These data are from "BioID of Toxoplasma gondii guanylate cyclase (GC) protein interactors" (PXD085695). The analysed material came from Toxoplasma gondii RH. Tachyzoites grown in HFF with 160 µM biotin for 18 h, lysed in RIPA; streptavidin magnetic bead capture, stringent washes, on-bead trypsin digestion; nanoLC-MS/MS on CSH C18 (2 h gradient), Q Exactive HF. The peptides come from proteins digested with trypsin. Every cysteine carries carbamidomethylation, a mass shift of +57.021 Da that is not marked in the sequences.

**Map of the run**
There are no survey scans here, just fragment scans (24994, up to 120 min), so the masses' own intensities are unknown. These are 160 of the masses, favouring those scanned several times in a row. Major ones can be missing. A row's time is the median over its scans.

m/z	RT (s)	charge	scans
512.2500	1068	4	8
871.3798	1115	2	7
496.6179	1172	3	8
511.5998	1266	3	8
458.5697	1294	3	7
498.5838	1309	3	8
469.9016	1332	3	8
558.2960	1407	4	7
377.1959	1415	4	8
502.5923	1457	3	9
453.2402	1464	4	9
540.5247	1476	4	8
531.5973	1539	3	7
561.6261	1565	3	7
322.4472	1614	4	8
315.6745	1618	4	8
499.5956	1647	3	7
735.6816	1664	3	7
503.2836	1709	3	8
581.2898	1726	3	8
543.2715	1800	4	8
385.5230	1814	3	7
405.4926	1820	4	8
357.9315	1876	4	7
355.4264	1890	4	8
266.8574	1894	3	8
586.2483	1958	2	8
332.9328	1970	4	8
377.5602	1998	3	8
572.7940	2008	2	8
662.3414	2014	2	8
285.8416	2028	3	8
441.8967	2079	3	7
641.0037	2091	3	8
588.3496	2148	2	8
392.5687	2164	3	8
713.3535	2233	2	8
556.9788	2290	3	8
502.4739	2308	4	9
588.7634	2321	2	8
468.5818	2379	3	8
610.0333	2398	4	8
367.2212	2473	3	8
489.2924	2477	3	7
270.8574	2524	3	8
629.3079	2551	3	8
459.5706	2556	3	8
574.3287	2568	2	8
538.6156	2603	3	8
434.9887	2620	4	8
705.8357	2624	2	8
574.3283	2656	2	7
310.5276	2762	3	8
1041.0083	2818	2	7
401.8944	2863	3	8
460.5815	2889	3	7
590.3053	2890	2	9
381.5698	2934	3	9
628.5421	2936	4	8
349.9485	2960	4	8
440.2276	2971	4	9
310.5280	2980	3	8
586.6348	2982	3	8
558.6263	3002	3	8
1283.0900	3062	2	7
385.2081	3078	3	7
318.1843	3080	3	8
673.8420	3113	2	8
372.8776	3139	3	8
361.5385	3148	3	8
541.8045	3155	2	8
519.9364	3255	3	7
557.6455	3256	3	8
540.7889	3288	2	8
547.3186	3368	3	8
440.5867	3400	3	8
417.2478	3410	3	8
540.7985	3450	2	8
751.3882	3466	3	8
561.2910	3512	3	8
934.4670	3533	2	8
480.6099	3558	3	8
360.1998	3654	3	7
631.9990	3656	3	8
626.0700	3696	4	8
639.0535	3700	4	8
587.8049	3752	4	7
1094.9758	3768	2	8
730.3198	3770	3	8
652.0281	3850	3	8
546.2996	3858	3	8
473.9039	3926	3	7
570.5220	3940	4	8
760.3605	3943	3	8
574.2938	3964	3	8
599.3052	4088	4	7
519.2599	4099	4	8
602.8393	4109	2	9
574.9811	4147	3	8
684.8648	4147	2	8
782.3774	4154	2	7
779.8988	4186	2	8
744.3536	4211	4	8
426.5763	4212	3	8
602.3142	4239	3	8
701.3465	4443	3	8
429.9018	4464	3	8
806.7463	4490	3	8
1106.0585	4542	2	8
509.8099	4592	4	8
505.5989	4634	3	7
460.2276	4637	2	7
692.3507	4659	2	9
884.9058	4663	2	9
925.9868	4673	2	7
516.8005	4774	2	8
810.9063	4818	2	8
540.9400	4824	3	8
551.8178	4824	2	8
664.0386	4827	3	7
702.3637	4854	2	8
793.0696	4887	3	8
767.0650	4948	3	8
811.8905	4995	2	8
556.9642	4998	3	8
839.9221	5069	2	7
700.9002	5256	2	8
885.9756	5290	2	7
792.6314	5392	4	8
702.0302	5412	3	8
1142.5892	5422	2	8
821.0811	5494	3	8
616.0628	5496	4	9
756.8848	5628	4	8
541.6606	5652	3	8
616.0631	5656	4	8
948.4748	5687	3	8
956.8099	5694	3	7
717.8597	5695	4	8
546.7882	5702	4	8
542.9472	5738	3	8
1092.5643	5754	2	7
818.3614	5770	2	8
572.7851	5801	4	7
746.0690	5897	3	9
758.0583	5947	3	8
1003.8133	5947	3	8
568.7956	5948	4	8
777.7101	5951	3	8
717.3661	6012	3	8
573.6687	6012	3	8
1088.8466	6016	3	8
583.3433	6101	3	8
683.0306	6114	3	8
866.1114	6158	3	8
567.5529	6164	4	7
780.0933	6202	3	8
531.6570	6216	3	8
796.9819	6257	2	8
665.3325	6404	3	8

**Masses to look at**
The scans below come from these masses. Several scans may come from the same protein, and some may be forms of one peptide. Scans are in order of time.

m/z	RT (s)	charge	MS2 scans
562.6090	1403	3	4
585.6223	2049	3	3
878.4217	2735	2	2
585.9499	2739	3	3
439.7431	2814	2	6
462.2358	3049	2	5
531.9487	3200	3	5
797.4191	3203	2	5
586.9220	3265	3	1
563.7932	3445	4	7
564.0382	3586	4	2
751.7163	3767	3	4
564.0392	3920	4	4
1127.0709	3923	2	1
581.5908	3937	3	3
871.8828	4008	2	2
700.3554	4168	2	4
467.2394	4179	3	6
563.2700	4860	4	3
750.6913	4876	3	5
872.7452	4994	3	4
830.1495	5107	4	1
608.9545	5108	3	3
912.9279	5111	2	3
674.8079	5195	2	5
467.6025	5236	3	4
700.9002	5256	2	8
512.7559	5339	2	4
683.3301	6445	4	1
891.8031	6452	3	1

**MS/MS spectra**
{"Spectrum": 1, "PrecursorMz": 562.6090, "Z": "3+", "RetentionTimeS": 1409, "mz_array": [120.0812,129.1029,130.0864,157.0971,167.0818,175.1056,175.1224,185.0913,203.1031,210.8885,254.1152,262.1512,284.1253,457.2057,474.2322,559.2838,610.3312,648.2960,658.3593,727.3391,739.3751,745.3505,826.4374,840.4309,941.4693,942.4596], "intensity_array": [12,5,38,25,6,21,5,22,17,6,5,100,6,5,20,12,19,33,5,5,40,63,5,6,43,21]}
Labelled peaks:
262.1512	y2
474.2322	y4
648.2960	y6
745.3505	y7
203.1031	b2
559.2838	b5
658.3593	b6
826.4374	b8
941.4693	b9
457.2057	y4-NH3
727.3391	y7-H2O
185.0913	b2-H2O
175.1056	a2
284.1253	internal-PAD
Proposed sequence: TTEARVPADPSSPDSR - 99%
Protein: Acetyl-CoA carboxylase ACC1 (TGRH88_000360, A0A7J6KFZ0)

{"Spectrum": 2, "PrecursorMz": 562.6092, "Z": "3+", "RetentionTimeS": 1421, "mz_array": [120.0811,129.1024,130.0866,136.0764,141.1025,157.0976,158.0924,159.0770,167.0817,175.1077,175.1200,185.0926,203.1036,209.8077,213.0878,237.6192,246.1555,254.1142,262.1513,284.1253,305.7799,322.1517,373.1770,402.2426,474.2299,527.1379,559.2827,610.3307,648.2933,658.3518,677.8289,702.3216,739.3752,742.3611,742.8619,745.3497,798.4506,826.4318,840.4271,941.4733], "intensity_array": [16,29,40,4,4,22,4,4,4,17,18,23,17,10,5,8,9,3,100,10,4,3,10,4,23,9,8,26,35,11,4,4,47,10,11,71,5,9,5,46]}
The same precursor as scan 1 and at about the same time. The peaks in common include scan 1's b5, b6, b8, b9, y2, y4, y6 and y7.
Labelled peaks:
175.1200	y1
262.1513	y2
474.2299	y4
237.6192	y4²⁺
648.2933	y6
745.3497	y7
373.1770	y7²⁺
677.8289	y13²⁺
742.3611	y14²⁺
203.1036	b2
559.2827	b5
658.3518	b6
826.4318	b8
941.4733	b9
158.0924	y1-NH3
185.0926	b2-H2O
175.1077	a2
798.4506	a8
213.0878	internal-DP
284.1253	internal-PAD
742.8619	y14²⁺ M+1
Proposed sequence: TTEARVPADPSSPDSR - 99%
Protein: Acetyl-CoA carboxylase ACC1 (TGRH88_000360, A0A7J6KFZ0)

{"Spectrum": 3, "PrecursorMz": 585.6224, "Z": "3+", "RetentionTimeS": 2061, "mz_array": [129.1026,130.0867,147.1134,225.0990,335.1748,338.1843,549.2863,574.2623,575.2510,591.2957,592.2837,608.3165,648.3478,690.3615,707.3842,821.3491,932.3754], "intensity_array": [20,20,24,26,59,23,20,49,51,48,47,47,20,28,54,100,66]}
Labelled peaks:
147.1134	y1
335.1748	y3
592.2837	y5
821.3491	y7
608.3165	b6
707.3842	b7
129.1026	y1-H2O
130.0867	y1-NH3
574.2623	y5-H2O
575.2510	y5-NH3
932.3754	y8-NH3
591.2957	b6-NH3
690.3615	b7-NH3
225.0990	internal-SH
338.1843	internal-SHL
Proposed sequence: NGVSHLVVQNDQEGMK - 90%
Protein: Acetyl-CoA carboxylase ACC1 (TGRH88_000360, A0A7J6KFZ0)

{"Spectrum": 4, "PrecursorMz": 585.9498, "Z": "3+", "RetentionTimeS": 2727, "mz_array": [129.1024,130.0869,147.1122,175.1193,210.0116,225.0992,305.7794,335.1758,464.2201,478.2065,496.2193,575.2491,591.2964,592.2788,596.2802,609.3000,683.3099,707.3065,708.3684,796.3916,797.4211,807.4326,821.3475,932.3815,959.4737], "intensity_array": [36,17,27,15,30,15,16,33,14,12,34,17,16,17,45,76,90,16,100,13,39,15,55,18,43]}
Relative to scan 3, this peptide measures about 0.98 Da heavier. Recurring here: that scan's y1, y3, y5 and y7. Moved by the same mass: that scan's b6 to 609.3000, b7 to 708.3684.
Labelled peaks:
147.1122	y1
335.1758	y3
464.2201	y4
592.2788	y5
707.3065	y6
821.3475	y7
496.2193	b5
609.3000	b6
708.3684	b7
807.4326	b8
129.1024	y1-H2O
130.0869	y1-NH3
575.2491	y5-NH3
932.3815	y8-NH3
478.2065	b5-H2O
591.2964	b6-H2O
225.0992	internal-SH
Proposed sequence: N(+0.98)GVSHLVVQNDQEGMK - 98%
Protein: Acetyl-CoA carboxylase ACC1 (TGRH88_000360, A0A7J6KFZ0)

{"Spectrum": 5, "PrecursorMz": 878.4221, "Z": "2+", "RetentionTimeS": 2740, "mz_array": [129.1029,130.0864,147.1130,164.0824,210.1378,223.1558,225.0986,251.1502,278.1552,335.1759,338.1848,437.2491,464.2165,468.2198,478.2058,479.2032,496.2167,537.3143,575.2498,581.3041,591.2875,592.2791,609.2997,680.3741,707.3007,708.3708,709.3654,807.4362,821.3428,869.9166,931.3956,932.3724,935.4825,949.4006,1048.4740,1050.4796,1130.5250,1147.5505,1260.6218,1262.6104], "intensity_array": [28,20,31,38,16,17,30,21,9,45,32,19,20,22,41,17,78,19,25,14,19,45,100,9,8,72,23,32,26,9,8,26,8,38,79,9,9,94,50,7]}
The same neutral mass as scan 4, at another charge and at about the same time. Shared peaks include that scan's b7, b8, y1, y3, y4, y5, y6 and y7.
Labelled peaks:
147.1130	y1
278.1552	y2
335.1759	y3
464.2165	y4
592.2791	y5
707.3007	y6
821.3428	y7
949.4006	y8
1048.4740	y9
1147.5505	y10
1260.6218	y11
496.2167	b5
609.2997	b6
708.3708	b7
807.4362	b8
935.4825	b9
129.1029	y1-H2O
130.0864	y1-NH3
575.2498	y5-NH3
931.3956	y8-H2O
932.3724	y8-NH3
1130.5250	y10-NH3
478.2058	b5-H2O
591.2875	b6-H2O
468.2198	a5
581.3041	a6
680.3741	a7
869.9166	p-NH3²⁺
223.1558	internal-HL-CO
225.0986	internal-SH
251.1502	internal-HL
338.1848	internal-SHL
437.2491	internal-VSHL
Proposed sequence: N(+0.98)GVSHLVVQNDQEGMK - 98%
Protein: Acetyl-CoA carboxylase ACC1 (TGRH88_000360, A0A7J6KFZ0)

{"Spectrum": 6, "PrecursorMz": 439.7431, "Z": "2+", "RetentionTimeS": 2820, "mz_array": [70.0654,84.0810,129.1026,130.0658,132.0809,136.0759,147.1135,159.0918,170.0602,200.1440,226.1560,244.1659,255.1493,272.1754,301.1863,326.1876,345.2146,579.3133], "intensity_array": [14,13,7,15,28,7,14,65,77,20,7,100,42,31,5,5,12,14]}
Labelled peaks:
147.1135	y1
244.1659	y2
345.2146	y3
579.3133	y5
129.1026	y1-H2O
226.1560	y2-H2O
272.1754	a2
70.0654	imm(P)
84.0810	imm(K-NH3)
136.0759	imm(Y)
159.0918	imm(W)
Proposed sequence: WLAYTPK - 99%
Protein: Acetyl-CoA carboxylase ACC1 (TGRH88_000360, A0A7J6KFZ0)

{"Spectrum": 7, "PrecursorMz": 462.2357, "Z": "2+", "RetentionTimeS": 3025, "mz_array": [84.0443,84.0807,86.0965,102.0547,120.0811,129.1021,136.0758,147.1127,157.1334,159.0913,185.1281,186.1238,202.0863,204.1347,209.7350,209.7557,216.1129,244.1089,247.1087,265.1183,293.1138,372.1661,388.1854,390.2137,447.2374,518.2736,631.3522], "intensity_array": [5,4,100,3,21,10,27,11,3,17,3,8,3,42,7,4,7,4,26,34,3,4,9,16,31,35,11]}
Labelled peaks:
147.1127	y1
204.1347	y2
390.2137	y3
447.2374	y4
518.2736	y5
631.3522	y6
293.1138	b2
129.1021	y1-H2O
186.1238	y2-H2O
388.1854	b3-H2O
102.0547	a1
265.1183	a2
157.1334	internal-LA-CO
185.1281	internal-LA
216.1129	internal-GW-CO
244.1089	internal-GW
372.1661	internal-AGWG
84.0443	imm(E-H2O)
84.0807	imm(K-NH3)
86.0965	imm(L/I)
136.0758	imm(Y)
159.0913	imm(W)
Proposed sequence: EYLAGWGK - 99%
Protein: Acetyl-CoA carboxylase ACC1 (TGRH88_000360, A0A7J6KFZ0)

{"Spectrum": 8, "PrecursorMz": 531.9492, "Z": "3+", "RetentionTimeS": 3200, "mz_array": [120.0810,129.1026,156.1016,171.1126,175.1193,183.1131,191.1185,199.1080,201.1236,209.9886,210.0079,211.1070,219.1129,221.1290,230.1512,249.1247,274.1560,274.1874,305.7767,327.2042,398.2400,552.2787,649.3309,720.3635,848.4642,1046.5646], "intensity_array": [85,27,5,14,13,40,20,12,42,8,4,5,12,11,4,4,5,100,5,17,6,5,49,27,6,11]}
Labelled peaks:
175.1193	y1
274.1874	y2
552.2787	y4
649.3309	y5
720.3635	y6
848.4642	y7
1046.5646	y9
211.1070	b2-H2O
201.1236	a2
171.1126	internal-VA
191.1185	internal-AF-CO
199.1080	internal-TP
219.1129	internal-AF
221.1290	internal-FT-CO
230.1512	internal-TK
249.1247	internal-FT
327.2042	internal-PTK
398.2400	internal-PTKA
120.0810	imm(F)
Proposed sequence: EVAFTPTKAPYDVR - 99%
Protein: Acetyl-CoA carboxylase ACC1 (TGRH88_000360, A0A7J6KFZ0)

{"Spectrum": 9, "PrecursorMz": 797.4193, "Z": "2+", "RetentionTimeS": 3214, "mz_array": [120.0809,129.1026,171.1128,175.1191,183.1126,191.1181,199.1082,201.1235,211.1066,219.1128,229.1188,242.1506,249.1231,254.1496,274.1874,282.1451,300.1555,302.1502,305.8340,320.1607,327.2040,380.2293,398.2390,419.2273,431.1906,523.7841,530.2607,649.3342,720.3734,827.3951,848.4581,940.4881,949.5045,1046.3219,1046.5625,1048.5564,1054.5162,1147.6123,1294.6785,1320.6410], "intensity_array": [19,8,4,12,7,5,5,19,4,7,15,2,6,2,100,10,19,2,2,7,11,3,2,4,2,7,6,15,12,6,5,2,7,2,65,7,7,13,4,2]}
Same neutral mass as scan 8, at another charge and at about the same time. Shared peaks include scan 8's y1, y2, y5, y6, y7 and y9.
Labelled peaks:
175.1191	y1
274.1874	y2
649.3342	y5
720.3734	y6
848.4581	y7
949.5045	y8
1046.5625	y9
523.7841	y9²⁺
1147.6123	y10
1294.6785	y11
229.1188	b2
300.1555	b3
1320.6410	b12
211.1066	b2-H2O
282.1451	b3-H2O
530.2607	b5-H2O
201.1235	a2
171.1128	internal-VA
191.1181	internal-AF-CO
199.1082	internal-TP
219.1128	internal-AF
249.1231	internal-FT
302.1502	internal-AFT-H2O
320.1607	internal-AFT
327.2040	internal-PTK
398.2390	internal-PTKA
419.2273	internal-VAFT
120.0809	imm(F)
Proposed sequence: EVAFTPTKAPYDVR - 99%
Protein: Acetyl-CoA carboxylase ACC1 (TGRH88_000360, A0A7J6KFZ0)

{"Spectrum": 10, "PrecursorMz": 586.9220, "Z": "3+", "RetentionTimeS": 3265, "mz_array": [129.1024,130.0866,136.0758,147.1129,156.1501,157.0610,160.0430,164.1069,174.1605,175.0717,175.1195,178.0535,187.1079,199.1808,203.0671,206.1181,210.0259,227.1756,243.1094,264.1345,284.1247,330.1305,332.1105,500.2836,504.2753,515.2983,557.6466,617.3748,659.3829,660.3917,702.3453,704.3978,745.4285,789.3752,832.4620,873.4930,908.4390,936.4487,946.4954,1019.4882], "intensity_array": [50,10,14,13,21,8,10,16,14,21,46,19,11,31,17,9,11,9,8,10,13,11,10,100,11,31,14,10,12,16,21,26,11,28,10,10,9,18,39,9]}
Labelled peaks:
175.1195	y1
500.2836	y4
702.3453	y6
789.3752	y7
936.4487	y8
203.0671	b2
1019.4882	y9-CH4SO
284.1247	b3-H2O
175.0717	a2
Proposed sequence: DSVSSAEM(+15.99)FSSDPVER - 90%
Protein: Acetyl-CoA carboxylase ACC1 (TGRH88_000360, A0A7J6KFZ0)

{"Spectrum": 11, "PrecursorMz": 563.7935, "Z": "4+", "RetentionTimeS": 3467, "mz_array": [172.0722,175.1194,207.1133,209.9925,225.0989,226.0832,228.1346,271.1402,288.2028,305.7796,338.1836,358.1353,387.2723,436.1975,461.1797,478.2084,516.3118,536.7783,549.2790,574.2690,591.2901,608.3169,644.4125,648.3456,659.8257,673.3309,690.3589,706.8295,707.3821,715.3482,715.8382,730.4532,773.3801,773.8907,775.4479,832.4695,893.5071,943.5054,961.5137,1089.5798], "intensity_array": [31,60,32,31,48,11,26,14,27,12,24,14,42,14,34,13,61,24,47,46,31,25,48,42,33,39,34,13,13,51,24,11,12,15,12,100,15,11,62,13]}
Compared with scan 3, this peptide measures about 497.30 Da heavier. Shared peaks include scan 3's b6 and b7. Moved by the same mass: scan 3's y1 to 644.4125 (y5 here), y3 to 832.4695 (y7 here), y5 to 1089.5798 (y9 here).
Labelled peaks:
175.1194	y1
288.2028	y2
387.2723	y3
516.3118	y4
644.4125	y5
775.4479	y6
832.4695	y7
961.5137	y8
1089.5798	y9
659.8257	y11²⁺
773.3801	y13²⁺
172.0722	b2
271.1402	b3
608.3169	b6
707.3821	b7
943.5054	y8-H2O
536.7783	y9-NH3²⁺
715.3482	y12-NH3²⁺
478.2084	b5-NH3
591.2901	b6-NH3
690.3589	b7-NH3
225.0989	internal-SH
228.1346	internal-VQ
338.1836	internal-SHL
358.1353	internal-QND
Proposed sequence: NGVSHLVVQNDQEGMKEVLR - 99%
Protein: Acetyl-CoA carboxylase ACC1 (TGRH88_000360, A0A7J6KFZ0)

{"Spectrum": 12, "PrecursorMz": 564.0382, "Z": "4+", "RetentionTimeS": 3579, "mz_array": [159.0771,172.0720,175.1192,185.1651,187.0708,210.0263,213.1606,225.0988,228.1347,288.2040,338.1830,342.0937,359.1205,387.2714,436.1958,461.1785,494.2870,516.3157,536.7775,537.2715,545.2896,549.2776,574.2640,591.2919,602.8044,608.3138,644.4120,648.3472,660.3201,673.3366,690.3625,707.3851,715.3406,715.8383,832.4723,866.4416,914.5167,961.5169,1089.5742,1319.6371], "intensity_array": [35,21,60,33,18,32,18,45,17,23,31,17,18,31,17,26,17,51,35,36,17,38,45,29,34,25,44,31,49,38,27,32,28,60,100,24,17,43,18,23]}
Against scan 11, this peptide measures about 0.98 Da heavier. Shared peaks include that scan's y1, y2, y3, y4, y5, y7, y8 and y9. Moved by the same mass, divided by the ion's charge: scan 11's y11²⁺ to 660.3201.
Labelled peaks:
175.1192	y1
288.2040	y2
387.2714	y3
516.3157	y4
644.4120	y5
832.4723	y7
961.5169	y8
1089.5742	y9
545.2896	y9²⁺
602.8044	y10²⁺
1319.6371	y11
660.3201	y11²⁺
549.2776	y14³⁺
172.0720	b2
608.3138	b6
707.3851	b7
536.7775	y9-NH3²⁺
715.3406	y12-H2O²⁺
715.8383	y12-NH3²⁺
591.2919	b6-NH3
690.3625	b7-NH3
159.0771	internal-EG-CO
185.1651	internal-LV-CO
187.0708	internal-EG
213.1606	internal-LV
225.0988	internal-SH
228.1347	internal-VQ
338.1830	internal-SHL
359.1205	internal-QN(+0.98)D
Proposed sequence: NGVSHLVVQN(+0.98)DQEGMKEVLR - 98%
Protein: Acetyl-CoA carboxylase ACC1 (TGRH88_000360, A0A7J6KFZ0)

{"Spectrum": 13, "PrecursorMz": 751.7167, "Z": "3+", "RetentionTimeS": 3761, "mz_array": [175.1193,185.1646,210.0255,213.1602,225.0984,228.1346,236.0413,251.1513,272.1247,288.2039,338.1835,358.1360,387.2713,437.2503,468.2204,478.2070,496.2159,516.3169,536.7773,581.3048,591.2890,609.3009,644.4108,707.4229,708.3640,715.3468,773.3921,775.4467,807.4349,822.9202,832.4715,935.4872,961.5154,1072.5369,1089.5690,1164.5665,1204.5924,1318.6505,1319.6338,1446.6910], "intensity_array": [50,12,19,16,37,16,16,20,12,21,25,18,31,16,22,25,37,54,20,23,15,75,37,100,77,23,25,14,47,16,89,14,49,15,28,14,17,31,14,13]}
The same neutral mass as scan 12, at another charge, but 3 min later. A modification may sit on another residue here, which would move the fragments between the two sites. The peaks in common include scan 12's y1, y2, y3, y4, y5, y7, y8 and y9.
Labelled peaks:
175.1193	y1
288.2039	y2
387.2713	y3
516.3169	y4
644.4108	y5
775.4467	y6
832.4715	y7
961.5154	y8
1089.5690	y9
1204.5924	y10
1318.6505	y11
1446.6910	y12
773.3921	y13²⁺
822.9202	y14²⁺
272.1247	b3
496.2159	b5
609.3009	b6
708.3640	b7
807.4349	b8
935.4872	b9
1164.5665	b11
1072.5369	y9-NH3
536.7773	y9-NH3²⁺
715.3468	y12-NH3²⁺
478.2070	b5-H2O
591.2890	b6-H2O
468.2204	a5
581.3048	a6
185.1646	internal-LV-CO
213.1602	internal-LV
225.0984	internal-SH
228.1346	internal-VQ
251.1513	internal-HL
338.1835	internal-SHL
358.1360	internal-QND
437.2503	internal-VSHL
Proposed sequence: N(+0.98)GVSHLVVQNDQEGMKEVLR - 98%
Protein: Acetyl-CoA carboxylase ACC1 (TGRH88_000360, A0A7J6KFZ0)

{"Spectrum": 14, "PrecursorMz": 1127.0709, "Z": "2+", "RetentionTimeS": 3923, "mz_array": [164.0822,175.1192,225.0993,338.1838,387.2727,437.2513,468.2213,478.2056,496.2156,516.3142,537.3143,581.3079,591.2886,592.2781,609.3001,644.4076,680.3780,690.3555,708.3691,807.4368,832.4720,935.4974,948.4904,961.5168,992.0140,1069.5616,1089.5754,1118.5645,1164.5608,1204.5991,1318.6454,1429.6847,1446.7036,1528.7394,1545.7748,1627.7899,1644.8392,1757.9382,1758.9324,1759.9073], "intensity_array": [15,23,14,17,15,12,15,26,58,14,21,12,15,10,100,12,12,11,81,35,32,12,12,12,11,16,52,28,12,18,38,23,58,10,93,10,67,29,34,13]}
Same neutral mass as scan 13, at another charge, but 3 min later. Shared peaks include that scan's y4, y5, y7, y8, y9, y10, y11 and y12.
Labelled peaks:
175.1192	y1
387.2727	y3
516.3142	y4
644.4076	y5
832.4720	y7
961.5168	y8
1089.5754	y9
1204.5991	y10
1318.6454	y11
1446.7036	y12
1545.7748	y13
1644.8392	y14
1757.9382	y15
1069.5616	y19²⁺
496.2156	b5
609.3001	b6
708.3691	b7
807.4368	b8
935.4974	b9
1164.5608	b11
1429.6847	y12-NH3
1528.7394	y13-NH3
478.2056	b5-H2O
591.2886	b6-H2O
592.2781	b6-NH3
690.3555	b7-H2O
468.2213	a5
581.3079	a6
680.3780	a7
1118.5645	p-NH3²⁺
225.0993	internal-SH
338.1838	internal-SHL
437.2513	internal-VSHL
1758.9324	y15 M+1
Proposed sequence: N(+0.98)GVSHLVVQNDQEGMKEVLR - 90%
Protein: Acetyl-CoA carboxylase ACC1 (TGRH88_000360, A0A7J6KFZ0)

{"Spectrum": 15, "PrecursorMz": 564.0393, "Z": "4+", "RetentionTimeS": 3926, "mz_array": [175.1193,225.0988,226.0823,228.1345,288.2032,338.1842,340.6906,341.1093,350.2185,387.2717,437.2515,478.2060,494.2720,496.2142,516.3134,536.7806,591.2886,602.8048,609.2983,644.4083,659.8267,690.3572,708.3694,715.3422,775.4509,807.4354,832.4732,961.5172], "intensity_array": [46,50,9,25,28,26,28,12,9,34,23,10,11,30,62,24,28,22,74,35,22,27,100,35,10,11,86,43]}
Same neutral mass as scan 13, at another charge, but 3 min later. The peaks in common include that scan's y1, y2, y3, y4, y5, y6, y7 and y8.
Labelled peaks:
175.1193	y1
288.2032	y2
387.2717	y3
516.3134	y4
644.4083	y5
775.4509	y6
832.4732	y7
961.5172	y8
602.8048	y10²⁺
659.8267	y11²⁺
496.2142	b5
609.2983	b6
708.3694	b7
807.4354	b8
536.7806	y9-NH3²⁺
715.3422	y12-NH3²⁺
478.2060	b5-H2O
591.2886	b6-H2O
690.3572	b7-H2O
225.0988	internal-SH
228.1345	internal-VQ
338.1842	internal-SHL
350.2185	internal-HLV
437.2515	internal-VSHL
Proposed sequence: N(+0.98)GVSHLVVQNDQEGMKEVLR - 98%
Protein: Acetyl-CoA carboxylase ACC1 (TGRH88_000360, A0A7J6KFZ0)

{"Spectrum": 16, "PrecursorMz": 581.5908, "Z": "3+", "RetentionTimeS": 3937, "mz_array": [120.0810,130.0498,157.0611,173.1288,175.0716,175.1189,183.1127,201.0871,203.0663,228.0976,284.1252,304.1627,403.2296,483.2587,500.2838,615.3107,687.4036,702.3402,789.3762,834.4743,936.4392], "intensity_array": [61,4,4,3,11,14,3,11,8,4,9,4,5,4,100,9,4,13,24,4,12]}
Compared with scan 10, the neutral mass is about 15.99 Da lighter. The peaks in common include scan 10's b2, y1, y4, y6, y7 and y8.
Labelled peaks:
175.1189	y1
304.1627	y2
403.2296	y3
500.2838	y4
615.3107	y5
702.3402	y6
789.3762	y7
936.4392	y8
203.0663	b2
483.2587	y4-NH3
284.1252	b3-H2O
175.0716	a2
201.0871	internal-AE
120.0810	imm(F)
Proposed sequence: DSVSSAEMFSSDPVER - 99%
Protein: Acetyl-CoA carboxylase ACC1 (TGRH88_000360, A0A7J6KFZ0)

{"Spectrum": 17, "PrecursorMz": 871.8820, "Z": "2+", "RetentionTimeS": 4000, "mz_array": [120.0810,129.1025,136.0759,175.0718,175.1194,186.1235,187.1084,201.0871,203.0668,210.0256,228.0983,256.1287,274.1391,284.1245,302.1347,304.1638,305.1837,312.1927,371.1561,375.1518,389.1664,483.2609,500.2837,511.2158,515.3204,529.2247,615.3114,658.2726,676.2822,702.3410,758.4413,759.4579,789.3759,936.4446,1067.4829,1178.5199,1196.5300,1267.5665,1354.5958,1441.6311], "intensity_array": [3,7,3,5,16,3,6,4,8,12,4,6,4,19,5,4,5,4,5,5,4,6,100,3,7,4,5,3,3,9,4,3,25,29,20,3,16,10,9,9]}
The same neutral mass as scan 16, at another charge. Shared peaks include scan 16's b2, y1, y2, y4, y5, y6, y7 and y8.
Labelled peaks:
175.1194	y1
304.1638	y2
500.2837	y4
615.3114	y5
702.3410	y6
789.3759	y7
936.4446	y8
1067.4829	y9
1196.5300	y10
1267.5665	y11
1354.5958	y12
1441.6311	y13
203.0668	b2
302.1347	b3
389.1664	b4
676.2822	b7
483.2609	y4-NH3
1178.5199	y10-H2O
284.1245	b3-H2O
371.1561	b4-H2O
529.2247	b6-H2O
658.2726	b7-H2O
175.0718	a2
274.1391	a3
187.1084	internal-SV
201.0871	internal-AE
375.1518	internal-SSAE
120.0810	imm(F)
Proposed sequence: DSVSSAEMFSSDPVER - 99%
Protein: Acetyl-CoA carboxylase ACC1 (TGRH88_000360, A0A7J6KFZ0)

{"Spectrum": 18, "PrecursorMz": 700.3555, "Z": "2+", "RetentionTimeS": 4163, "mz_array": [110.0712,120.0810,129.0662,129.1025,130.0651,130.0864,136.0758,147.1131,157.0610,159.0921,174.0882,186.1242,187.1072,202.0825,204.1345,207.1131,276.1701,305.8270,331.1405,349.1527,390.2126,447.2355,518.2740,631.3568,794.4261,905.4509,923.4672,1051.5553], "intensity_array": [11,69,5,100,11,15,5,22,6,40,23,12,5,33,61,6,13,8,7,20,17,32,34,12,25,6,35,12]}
Against scan 7, this peptide measures about 476.24 Da heavier. The peaks in common include scan 7's y1, y2, y3, y4, y5 and y6.
Labelled peaks:
147.1131	y1
204.1345	y2
390.2126	y3
447.2355	y4
518.2740	y5
631.3568	y6
794.4261	y7
923.4672	y8
1051.5553	y9
202.0825	b2
349.1527	b3
129.1025	y1-H2O
130.0864	y1-NH3
186.1242	y2-H2O
187.1072	y2-NH3
905.4509	y8-H2O
331.1405	b3-H2O
174.0882	a2
129.0662	internal-AG
276.1701	internal-FK
120.0810	imm(F)
136.0758	imm(Y)
159.0921	imm(W)
Proposed sequence: NSFKEYLAGWGK - 99%
Protein: Acetyl-CoA carboxylase ACC1 (TGRH88_000360, A0A7J6KFZ0)

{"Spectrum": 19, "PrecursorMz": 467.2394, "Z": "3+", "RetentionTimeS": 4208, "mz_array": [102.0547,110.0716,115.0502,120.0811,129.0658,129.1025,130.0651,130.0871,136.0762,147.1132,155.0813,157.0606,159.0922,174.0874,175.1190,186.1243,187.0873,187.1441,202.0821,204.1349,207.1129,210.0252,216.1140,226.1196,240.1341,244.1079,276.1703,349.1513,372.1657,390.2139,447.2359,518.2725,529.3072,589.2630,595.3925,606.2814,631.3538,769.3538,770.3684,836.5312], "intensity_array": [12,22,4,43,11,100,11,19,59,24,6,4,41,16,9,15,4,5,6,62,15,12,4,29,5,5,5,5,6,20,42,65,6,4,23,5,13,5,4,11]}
The same neutral mass as scan 18, in a different charge state. The peaks in common include that scan's b2, b3, y1, y2, y3, y4, y5 and y6.
Labelled peaks:
147.1132	y1
204.1349	y2
390.2139	y3
447.2359	y4
518.2725	y5
631.3538	y6
202.0821	b2
349.1513	b3
769.3538	b6
129.1025	y1-H2O
130.0871	y1-NH3
186.1243	y2-H2O
589.2630	b5-NH3
174.0874	a2
129.0658	internal-AG
216.1140	internal-GW-CO
244.1079	internal-GW
276.1703	internal-FK
372.1657	internal-AGWG
102.0547	imm(E)
120.0811	imm(F)
136.0762	imm(Y)
159.0922	imm(W)
Proposed sequence: NSFKEYLAGWGK - 99%
Protein: Acetyl-CoA carboxylase ACC1 (TGRH88_000360, A0A7J6KFZ0)

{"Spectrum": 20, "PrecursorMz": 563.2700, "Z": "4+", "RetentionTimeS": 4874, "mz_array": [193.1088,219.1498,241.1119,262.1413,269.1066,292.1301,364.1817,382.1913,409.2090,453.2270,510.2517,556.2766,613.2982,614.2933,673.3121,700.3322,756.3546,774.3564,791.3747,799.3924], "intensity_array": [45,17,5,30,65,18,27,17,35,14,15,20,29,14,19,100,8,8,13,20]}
Labelled peaks:
262.1413	y2
409.2090	y3
556.2766	y4
613.2982	y5
700.3322	y6
799.3924	y7
269.1066	b2
382.1913	b3
453.2270	b4
510.2517	b5
673.3121	b6
774.3564	b7
364.1817	b3-H2O
756.3546	b7-H2O
241.1119	a2
292.1301	internal-AGY
Proposed sequence: HMLAGYTKEDGTFVSGFFDK - 99%
Protein: Acetyl-CoA carboxylase ACC1 (TGRH88_000360, A0A7J6KFZ0)

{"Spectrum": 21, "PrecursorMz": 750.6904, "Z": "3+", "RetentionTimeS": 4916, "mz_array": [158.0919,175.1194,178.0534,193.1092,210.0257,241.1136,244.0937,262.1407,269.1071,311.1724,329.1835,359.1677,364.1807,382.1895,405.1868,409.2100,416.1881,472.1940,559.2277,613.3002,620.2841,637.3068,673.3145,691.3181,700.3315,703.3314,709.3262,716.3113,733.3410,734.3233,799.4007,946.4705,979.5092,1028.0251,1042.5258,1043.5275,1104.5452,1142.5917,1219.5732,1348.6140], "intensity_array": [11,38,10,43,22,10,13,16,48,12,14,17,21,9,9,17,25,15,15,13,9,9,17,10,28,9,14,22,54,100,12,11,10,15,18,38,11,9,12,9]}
Same neutral mass as scan 20, at another charge. The peaks in common include that scan's b2, b3, b6, y2, y3, y5, y6 and y7.
Labelled peaks:
262.1407	y2
409.2100	y3
613.3002	y5
700.3315	y6
799.4007	y7
946.4705	y8
1104.5452	y10
1219.5732	y11
1348.6140	y12
269.1071	b2
382.1895	b3
673.3145	b6
364.1807	b3-H2O
241.1136	a2
Proposed sequence: HMLAGYTKEDGTFVSGFFDK - 99%
Protein: Acetyl-CoA carboxylase ACC1 (TGRH88_000360, A0A7J6KFZ0)

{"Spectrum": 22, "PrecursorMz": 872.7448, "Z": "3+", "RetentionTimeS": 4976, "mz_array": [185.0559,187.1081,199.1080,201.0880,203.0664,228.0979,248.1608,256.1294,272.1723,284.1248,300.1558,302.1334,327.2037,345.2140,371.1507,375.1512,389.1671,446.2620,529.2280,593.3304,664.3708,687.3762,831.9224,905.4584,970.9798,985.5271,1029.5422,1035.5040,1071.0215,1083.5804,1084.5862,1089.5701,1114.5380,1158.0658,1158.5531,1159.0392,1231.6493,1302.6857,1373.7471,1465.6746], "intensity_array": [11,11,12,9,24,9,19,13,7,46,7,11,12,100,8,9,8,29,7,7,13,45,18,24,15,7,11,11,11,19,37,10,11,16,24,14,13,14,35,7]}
Relative to scan 17, the neutral mass is about 873.46 Da heavier. Recurring here: scan 17's b2, b3 and b4. Moved by the same mass: that scan's y4 to 1373.7471 (y12 here).
Labelled peaks:
248.1608	y2
345.2140	y3
446.2620	y4
593.3304	y5
664.3708	y6
1373.7471	y12
687.3762	y12²⁺
831.9224	y15²⁺
905.4584	y16²⁺
970.9798	y17²⁺
1035.5040	y18²⁺
1071.0215	y19²⁺
1114.5380	y20²⁺
203.0664	b2
302.1334	b3
389.1671	b4
327.2037	y3-H2O
185.0559	b2-H2O
284.1248	b3-H2O
529.2280	b6-H2O
187.1081	internal-SV
199.1080	internal-TP
201.0880	internal-AE
300.1558	internal-EVA
375.1512	internal-SSAE
Proposed sequence: DSVSSAEMFSSDPVEREVAFTPTK - 99%
Protein: Acetyl-CoA carboxylase ACC1 (TGRH88_000360, A0A7J6KFZ0)

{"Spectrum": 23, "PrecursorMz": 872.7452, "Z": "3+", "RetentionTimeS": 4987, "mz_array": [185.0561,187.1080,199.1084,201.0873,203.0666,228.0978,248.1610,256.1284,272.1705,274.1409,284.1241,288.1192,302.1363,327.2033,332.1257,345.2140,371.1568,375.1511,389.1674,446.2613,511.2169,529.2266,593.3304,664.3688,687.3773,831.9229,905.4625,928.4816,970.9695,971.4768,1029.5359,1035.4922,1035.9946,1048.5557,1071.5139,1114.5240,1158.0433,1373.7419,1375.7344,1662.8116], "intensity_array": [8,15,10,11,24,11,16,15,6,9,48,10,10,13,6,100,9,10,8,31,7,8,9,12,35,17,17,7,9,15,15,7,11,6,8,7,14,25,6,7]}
The same precursor as scan 22 and at about the same time. Shared peaks include scan 22's y6, y12, y12²⁺, y15²⁺, y16²⁺, y17²⁺, y18²⁺ and y20²⁺.
Labelled peaks:
248.1610	y2
345.2140	y3
446.2613	y4
593.3304	y5
664.3688	y6
1373.7419	y12
687.3773	y12²⁺
831.9229	y15²⁺
905.4625	y16²⁺
970.9695	y17²⁺
1035.4922	y18²⁺
1114.5240	y20²⁺
1158.0433	y21²⁺
203.0666	b2
302.1363	b3
389.1674	b4
327.2033	y3-H2O
185.0561	b2-H2O
284.1241	b3-H2O
371.1568	b4-H2O
529.2266	b6-H2O
274.1409	a3
187.1080	internal-SV
199.1084	internal-TP
201.0873	internal-AE
288.1192	internal-SAE
332.1257	internal-AEM
375.1511	internal-SSAE
971.4768	y17²⁺ M+1
1035.9946	y18²⁺ M+1
Proposed sequence: DSVSSAEMFSSDPVEREVAFTPTK - 99%
Protein: Acetyl-CoA carboxylase ACC1 (TGRH88_000360, A0A7J6KFZ0)

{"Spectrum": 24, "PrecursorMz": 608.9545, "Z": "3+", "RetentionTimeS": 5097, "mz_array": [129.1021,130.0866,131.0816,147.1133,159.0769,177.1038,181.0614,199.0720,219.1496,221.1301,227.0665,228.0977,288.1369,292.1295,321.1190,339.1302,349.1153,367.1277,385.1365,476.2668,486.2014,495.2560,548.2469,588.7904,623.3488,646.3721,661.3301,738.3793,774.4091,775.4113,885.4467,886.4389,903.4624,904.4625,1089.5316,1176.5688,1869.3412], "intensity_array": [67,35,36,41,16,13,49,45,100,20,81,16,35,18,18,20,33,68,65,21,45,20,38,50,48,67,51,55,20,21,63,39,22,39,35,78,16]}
Labelled peaks:
147.1133	y1
495.2560	y4
623.3488	y5
738.3793	y6
885.4467	y7
1089.5316	y9
1176.5688	y10
588.7904	y10²⁺
129.1021	y1-H2O
130.0866	y1-NH3
227.0665	b2-H2O
385.1365	b4-H2O
292.1295	internal-SGF
Proposed sequence: EDGTFVSGFFDKNSFK - 90%
Protein: Acetyl-CoA carboxylase ACC1 (TGRH88_000360, A0A7J6KFZ0)
Probably mixed in: RFDEILEASDGIMVAR [z=3] - y4 476.2668, b4 548.2469, y6 646.3721, b5 661.3301, b6 774.4091, b7 903.4624

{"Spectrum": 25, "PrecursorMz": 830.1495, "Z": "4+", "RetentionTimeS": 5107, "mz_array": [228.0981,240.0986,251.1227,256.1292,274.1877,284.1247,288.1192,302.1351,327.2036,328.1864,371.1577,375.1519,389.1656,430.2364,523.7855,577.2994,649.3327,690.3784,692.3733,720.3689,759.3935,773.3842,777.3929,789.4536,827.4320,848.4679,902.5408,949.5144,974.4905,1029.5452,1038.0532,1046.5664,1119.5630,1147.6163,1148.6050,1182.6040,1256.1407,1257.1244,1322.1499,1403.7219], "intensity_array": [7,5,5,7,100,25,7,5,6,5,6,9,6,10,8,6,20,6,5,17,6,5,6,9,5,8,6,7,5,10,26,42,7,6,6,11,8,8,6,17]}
Relative to scan 23, this peptide measures about 701.36 Da heavier. The peaks in common include scan 23's b3 and b4. Moved by the same mass, divided by the ion's charge: scan 23's y2 to 949.5144 (y8 here), y3 to 1046.5664 (y9 here), y4 to 1147.6163 (y10 here), y12²⁺ to 1038.0532 (y18²⁺ here), y15²⁺ to 1182.6040 (y21²⁺ here).
Labelled peaks:
274.1877	y2
649.3327	y5
720.3689	y6
848.4679	y7
949.5144	y8
1046.5664	y9
523.7855	y9²⁺
1147.6163	y10
1038.0532	y18²⁺
692.3733	y18³⁺
1182.6040	y21²⁺
1256.1407	y22²⁺
302.1351	b3
389.1656	b4
1029.5452	y9-NH3
284.1247	b3-H2O
371.1577	b4-H2O
288.1192	internal-SAE
327.2036	internal-PTK
375.1519	internal-SSAE
Proposed sequence: DSVSSAEMFSSDPVEREVAFTPTKAPYDVR - 90%
Protein: Acetyl-CoA carboxylase ACC1 (TGRH88_000360, A0A7J6KFZ0)

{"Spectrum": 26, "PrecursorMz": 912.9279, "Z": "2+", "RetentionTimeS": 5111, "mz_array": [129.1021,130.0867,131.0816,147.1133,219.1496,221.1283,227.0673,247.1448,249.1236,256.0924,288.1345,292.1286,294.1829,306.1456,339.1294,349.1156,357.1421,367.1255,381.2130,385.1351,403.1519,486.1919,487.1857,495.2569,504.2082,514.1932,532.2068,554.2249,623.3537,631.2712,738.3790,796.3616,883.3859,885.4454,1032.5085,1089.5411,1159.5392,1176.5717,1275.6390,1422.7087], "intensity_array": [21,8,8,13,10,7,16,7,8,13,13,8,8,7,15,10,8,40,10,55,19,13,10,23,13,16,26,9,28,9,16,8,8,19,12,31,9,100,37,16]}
Same neutral mass as scan 24, in a different charge state and at about the same time. Recurring here: that scan's y1, y4, y5, y6, y7, y9 and y10.
Labelled peaks:
147.1133	y1
294.1829	y2
381.2130	y3
495.2569	y4
623.3537	y5
738.3790	y6
885.4454	y7
1032.5085	y8
1089.5411	y9
1176.5717	y10
1275.6390	y11
1422.7087	y12
403.1519	b4
129.1021	y1-H2O
130.0867	y1-NH3
1159.5392	y10-NH3
227.0673	b2-H2O
385.1351	b4-H2O
532.2068	b5-H2O
631.2712	b6-H2O
219.1496	internal-FV-CO
221.1283	internal-TF-CO
247.1448	internal-FV
249.1236	internal-TF
288.1345	internal-GTF-H2O
292.1286	internal-SGF
306.1456	internal-GTF
Proposed sequence: EDGTFVSGFFDKNSFK - 99%
Protein: Acetyl-CoA carboxylase ACC1 (TGRH88_000360, A0A7J6KFZ0)

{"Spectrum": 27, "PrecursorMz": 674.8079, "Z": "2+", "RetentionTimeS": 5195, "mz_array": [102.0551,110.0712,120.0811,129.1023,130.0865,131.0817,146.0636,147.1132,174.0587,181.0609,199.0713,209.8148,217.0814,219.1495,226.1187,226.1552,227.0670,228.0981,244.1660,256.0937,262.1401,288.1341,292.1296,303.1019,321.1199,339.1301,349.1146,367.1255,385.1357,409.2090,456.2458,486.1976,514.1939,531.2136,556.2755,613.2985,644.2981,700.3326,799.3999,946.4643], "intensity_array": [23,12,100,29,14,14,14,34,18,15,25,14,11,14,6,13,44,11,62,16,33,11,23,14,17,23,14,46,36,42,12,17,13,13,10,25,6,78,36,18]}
Against scan 26, the neutral mass is about 476.24 Da lighter. The peaks in common include that scan's y1. Moved by the same mass: scan 26's y6 to 262.1401 (y2 here), y7 to 409.2090 (y3 here), y8 to 556.2755 (y4 here), y9 to 613.2985 (y5 here), y10 to 700.3326 (y6 here).
Labelled peaks:
147.1132	y1
262.1401	y2
409.2090	y3
556.2755	y4
613.2985	y5
700.3326	y6
799.3999	y7
946.4643	y8
129.1023	y1-H2O
130.0865	y1-NH3
227.0670	b2-H2O
385.1357	b4-H2O
102.0551	a1
217.0814	a2
292.1296	internal-SGF
120.0811	imm(F)
Proposed sequence: EDGTFVSGFFDK - 99%
Protein: Acetyl-CoA carboxylase ACC1 (TGRH88_000360, A0A7J6KFZ0)

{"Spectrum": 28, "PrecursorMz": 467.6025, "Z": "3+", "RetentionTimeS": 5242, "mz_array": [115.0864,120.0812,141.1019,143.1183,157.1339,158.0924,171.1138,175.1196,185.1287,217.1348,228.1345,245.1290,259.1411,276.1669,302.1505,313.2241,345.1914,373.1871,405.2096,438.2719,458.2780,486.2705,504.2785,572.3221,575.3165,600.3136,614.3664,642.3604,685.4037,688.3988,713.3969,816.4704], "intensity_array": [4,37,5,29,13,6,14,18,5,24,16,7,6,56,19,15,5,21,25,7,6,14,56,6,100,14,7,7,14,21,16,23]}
Labelled peaks:
175.1196	y1
276.1669	y2
405.2096	y3
504.2785	y4
575.3165	y5
688.3988	y6
171.1138	b2
228.1345	b3
438.2719	b5
642.3604	b7
713.3969	b8
158.0924	y1-NH3
259.1411	y2-NH3
486.2705	y4-H2O
143.1183	a2
614.3664	a7
685.4037	a8
157.1339	internal-AI-CO
185.1287	internal-AI
217.1348	internal-PF-CO
245.1290	internal-PF
302.1505	internal-PFG
373.1871	internal-PFGA
120.0812	imm(F)
Proposed sequence: LGGIPFGAIAVETR - 99%
Protein: Acetyl-CoA carboxylase ACC1 (TGRH88_000360, A0A7J6KFZ0)

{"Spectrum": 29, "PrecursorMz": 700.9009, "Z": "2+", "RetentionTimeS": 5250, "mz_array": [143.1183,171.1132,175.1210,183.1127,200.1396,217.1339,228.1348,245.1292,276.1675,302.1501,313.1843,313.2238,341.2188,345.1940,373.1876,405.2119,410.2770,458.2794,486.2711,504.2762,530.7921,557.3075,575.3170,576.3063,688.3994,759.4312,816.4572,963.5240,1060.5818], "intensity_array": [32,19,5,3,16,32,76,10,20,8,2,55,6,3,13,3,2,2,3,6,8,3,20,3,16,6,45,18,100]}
Same neutral mass as scan 28, in a different charge state and at about the same time. Shared peaks include scan 28's b2, b3, y1, y2, y3, y4, y5 and y6.
Labelled peaks:
175.1210	y1
276.1675	y2
405.2119	y3
504.2762	y4
575.3170	y5
688.3994	y6
759.4312	y7
816.4572	y8
963.5240	y9
1060.5818	y10
530.7921	y10²⁺
171.1132	b2
228.1348	b3
341.2188	b4
486.2711	y4-H2O
557.3075	y5-H2O
143.1183	a2
200.1396	a3
313.2238	a4
217.1339	internal-PF-CO
245.1292	internal-PF
302.1501	internal-PFG
373.1876	internal-PFGA
Proposed sequence: LGGIPFGAIAVETR - 99%
Protein: Acetyl-CoA carboxylase ACC1 (TGRH88_000360, A0A7J6KFZ0)

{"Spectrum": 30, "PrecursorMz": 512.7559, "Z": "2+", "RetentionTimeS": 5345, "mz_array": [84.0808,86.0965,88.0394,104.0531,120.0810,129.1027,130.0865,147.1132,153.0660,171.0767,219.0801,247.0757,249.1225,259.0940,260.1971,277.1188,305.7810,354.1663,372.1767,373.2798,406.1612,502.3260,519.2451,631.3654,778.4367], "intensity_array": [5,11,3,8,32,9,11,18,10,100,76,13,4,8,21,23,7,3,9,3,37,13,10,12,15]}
Labelled peaks:
147.1132	y1
260.1971	y2
373.2798	y3
502.3260	y4
631.3654	y5
778.4367	y6
247.0757	b2
129.1027	y1-H2O
130.0865	y1-NH3
88.0394	a1
219.0801	a2
249.1225	internal-FE-CO
259.0940	internal-EE
277.1188	internal-FE
354.1663	internal-EEI-H2O
372.1767	internal-EEI
406.1612	internal-FEE
519.2451	internal-FEEI
84.0808	imm(K-NH3)
86.0965	imm(L/I)
104.0531	imm(M)
120.0810	imm(F)
Proposed sequence: DMFEEILK - 99%
Protein: Acetyl-CoA carboxylase ACC1 (TGRH88_000360, A0A7J6KFZ0)

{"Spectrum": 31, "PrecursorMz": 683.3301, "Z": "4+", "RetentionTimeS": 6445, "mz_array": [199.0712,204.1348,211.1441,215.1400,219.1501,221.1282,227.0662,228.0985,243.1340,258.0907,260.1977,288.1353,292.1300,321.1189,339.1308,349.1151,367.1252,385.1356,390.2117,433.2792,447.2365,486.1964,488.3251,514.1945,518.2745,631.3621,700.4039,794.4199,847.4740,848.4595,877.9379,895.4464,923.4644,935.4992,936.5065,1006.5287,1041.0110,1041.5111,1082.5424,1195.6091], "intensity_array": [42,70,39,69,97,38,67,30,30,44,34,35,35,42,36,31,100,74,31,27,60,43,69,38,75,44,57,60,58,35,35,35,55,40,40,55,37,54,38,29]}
Labelled peaks:
204.1348	y2
390.2117	y3
447.2365	y4
518.2745	y5
631.3621	y6
794.4199	y7
923.4644	y8
895.4464	y15²⁺
1041.0110	y18²⁺
227.0662	b2-H2O
385.1356	b4-H2O
292.1300	internal-SGF
1041.5111	y18²⁺ M+1
Proposed sequence: EDGTFVSGFFDKNSFKEYLAGWGK isolated at M+1 - 90%
Protein: Acetyl-CoA carboxylase ACC1 (TGRH88_000360, A0A7J6KFZ0)

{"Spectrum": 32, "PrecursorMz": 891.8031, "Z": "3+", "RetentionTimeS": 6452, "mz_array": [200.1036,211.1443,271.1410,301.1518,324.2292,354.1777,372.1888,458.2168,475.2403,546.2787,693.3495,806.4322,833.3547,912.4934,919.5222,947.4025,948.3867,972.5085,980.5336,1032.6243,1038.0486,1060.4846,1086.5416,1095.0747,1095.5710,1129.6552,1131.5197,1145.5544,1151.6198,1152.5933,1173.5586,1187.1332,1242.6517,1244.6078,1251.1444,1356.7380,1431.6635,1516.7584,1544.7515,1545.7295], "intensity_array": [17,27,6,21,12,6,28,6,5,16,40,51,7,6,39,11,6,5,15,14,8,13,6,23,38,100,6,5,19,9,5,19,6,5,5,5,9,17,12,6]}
Labelled peaks:
475.2403	y3
546.2787	y4
693.3495	y5
806.4322	y6
919.5222	y7
1129.6552	y9
980.5336	y16²⁺
1038.0486	y17²⁺
1095.0747	y18²⁺
1151.6198	y19²⁺
1187.1332	y20²⁺
301.1518	b3
372.1888	b4
1431.6635	b13
1544.7515	b14
458.2168	y3-NH3
1242.6517	y21-NH3²⁺
354.1777	b4-H2O
1516.7584	a14
200.1036	internal-AQ
211.1443	internal-LP
271.1410	internal-AQA
324.2292	internal-LPL
1095.5710	y18²⁺ M+1
Proposed sequence: TAQAINDFNRGENLPLIIFANWR - 99%
Protein: Acetyl-CoA carboxylase ACC1 (TGRH88_000360, A0A7J6KFZ0)

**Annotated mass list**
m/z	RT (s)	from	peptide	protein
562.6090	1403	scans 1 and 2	TTEARVPADPSSPDSR	Acetyl-CoA carboxylase ACC1 (A0A7J6KFZ0)
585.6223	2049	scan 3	NGVSHLVVQNDQEGMK	Acetyl-CoA carboxylase ACC1 (A0A7J6KFZ0)
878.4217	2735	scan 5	N(+0.98)GVSHLVVQNDQEGMK	Acetyl-CoA carboxylase ACC1 (A0A7J6KFZ0)
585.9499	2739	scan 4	N(+0.98)GVSHLVVQNDQEGMK	Acetyl-CoA carboxylase ACC1 (A0A7J6KFZ0)
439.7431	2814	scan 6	WLAYTPK	Acetyl-CoA carboxylase ACC1 (A0A7J6KFZ0)
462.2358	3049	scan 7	EYLAGWGK	Acetyl-CoA carboxylase ACC1 (A0A7J6KFZ0)
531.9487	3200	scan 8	EVAFTPTKAPYDVR	Acetyl-CoA carboxylase ACC1 (A0A7J6KFZ0)
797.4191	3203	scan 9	EVAFTPTKAPYDVR	Acetyl-CoA carboxylase ACC1 (A0A7J6KFZ0)
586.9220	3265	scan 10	DSVSSAEM(+15.99)FSSDPVER	Acetyl-CoA carboxylase ACC1 (A0A7J6KFZ0)
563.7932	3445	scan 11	NGVSHLVVQNDQEGMKEVLR	Acetyl-CoA carboxylase ACC1 (A0A7J6KFZ0)
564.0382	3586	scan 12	NGVSHLVVQN(+0.98)DQEGMKEVLR	Acetyl-CoA carboxylase ACC1 (A0A7J6KFZ0)
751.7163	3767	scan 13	N(+0.98)GVSHLVVQNDQEGMKEVLR	Acetyl-CoA carboxylase ACC1 (A0A7J6KFZ0)
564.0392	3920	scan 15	N(+0.98)GVSHLVVQNDQEGMKEVLR	Acetyl-CoA carboxylase ACC1 (A0A7J6KFZ0)
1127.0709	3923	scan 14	N(+0.98)GVSHLVVQNDQEGMKEVLR	Acetyl-CoA carboxylase ACC1 (A0A7J6KFZ0)
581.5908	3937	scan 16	DSVSSAEMFSSDPVER	Acetyl-CoA carboxylase ACC1 (A0A7J6KFZ0)
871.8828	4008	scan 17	DSVSSAEMFSSDPVER	Acetyl-CoA carboxylase ACC1 (A0A7J6KFZ0)
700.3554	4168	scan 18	NSFKEYLAGWGK	Acetyl-CoA carboxylase ACC1 (A0A7J6KFZ0)
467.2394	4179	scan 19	NSFKEYLAGWGK	Acetyl-CoA carboxylase ACC1 (A0A7J6KFZ0)
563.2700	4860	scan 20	HMLAGYTKEDGTFVSGFFDK	Acetyl-CoA carboxylase ACC1 (A0A7J6KFZ0)
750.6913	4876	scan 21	HMLAGYTKEDGTFVSGFFDK	Acetyl-CoA carboxylase ACC1 (A0A7J6KFZ0)
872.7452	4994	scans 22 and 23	DSVSSAEMFSSDPVEREVAFTPTK	Acetyl-CoA carboxylase ACC1 (A0A7J6KFZ0)
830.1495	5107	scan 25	DSVSSAEMFSSDPVEREVAFTPTKAPYDVR	Acetyl-CoA carboxylase ACC1 (A0A7J6KFZ0)
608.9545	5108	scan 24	EDGTFVSGFFDKNSFK	Acetyl-CoA carboxylase ACC1 (A0A7J6KFZ0)
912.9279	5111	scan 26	EDGTFVSGFFDKNSFK	Acetyl-CoA carboxylase ACC1 (A0A7J6KFZ0)
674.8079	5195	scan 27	EDGTFVSGFFDK	Acetyl-CoA carboxylase ACC1 (A0A7J6KFZ0)
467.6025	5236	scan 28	LGGIPFGAIAVETR	Acetyl-CoA carboxylase ACC1 (A0A7J6KFZ0)
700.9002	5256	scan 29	LGGIPFGAIAVETR	Acetyl-CoA carboxylase ACC1 (A0A7J6KFZ0)
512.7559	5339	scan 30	DMFEEILK	Acetyl-CoA carboxylase ACC1 (A0A7J6KFZ0)
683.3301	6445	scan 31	EDGTFVSGFFDKNSFKEYLAGWGK isolated at M+1	Acetyl-CoA carboxylase ACC1 (A0A7J6KFZ0)
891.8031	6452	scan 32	TAQAINDFNRGENLPLIIFANWR	Acetyl-CoA carboxylase ACC1 (A0A7J6KFZ0)

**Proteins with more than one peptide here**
- Scans 1, 2, 3, 4, 5, 6, 7, 8, 9, 10, 11, 12, 13, 14, 15, 16, 17, 18, 19, 20, 21, 22, 23, 24, 25, 26, 27, 28, 29, 30, 31 and 32: 17 peptides of Acetyl-CoA carboxylase ACC1 (TGRH88_000360, A0A7J6KFZ0). These scans cover residues 2160-2186, 2190-2251, 2260-2289, 2308-2330 and 2338-2345 of its 2600 residues.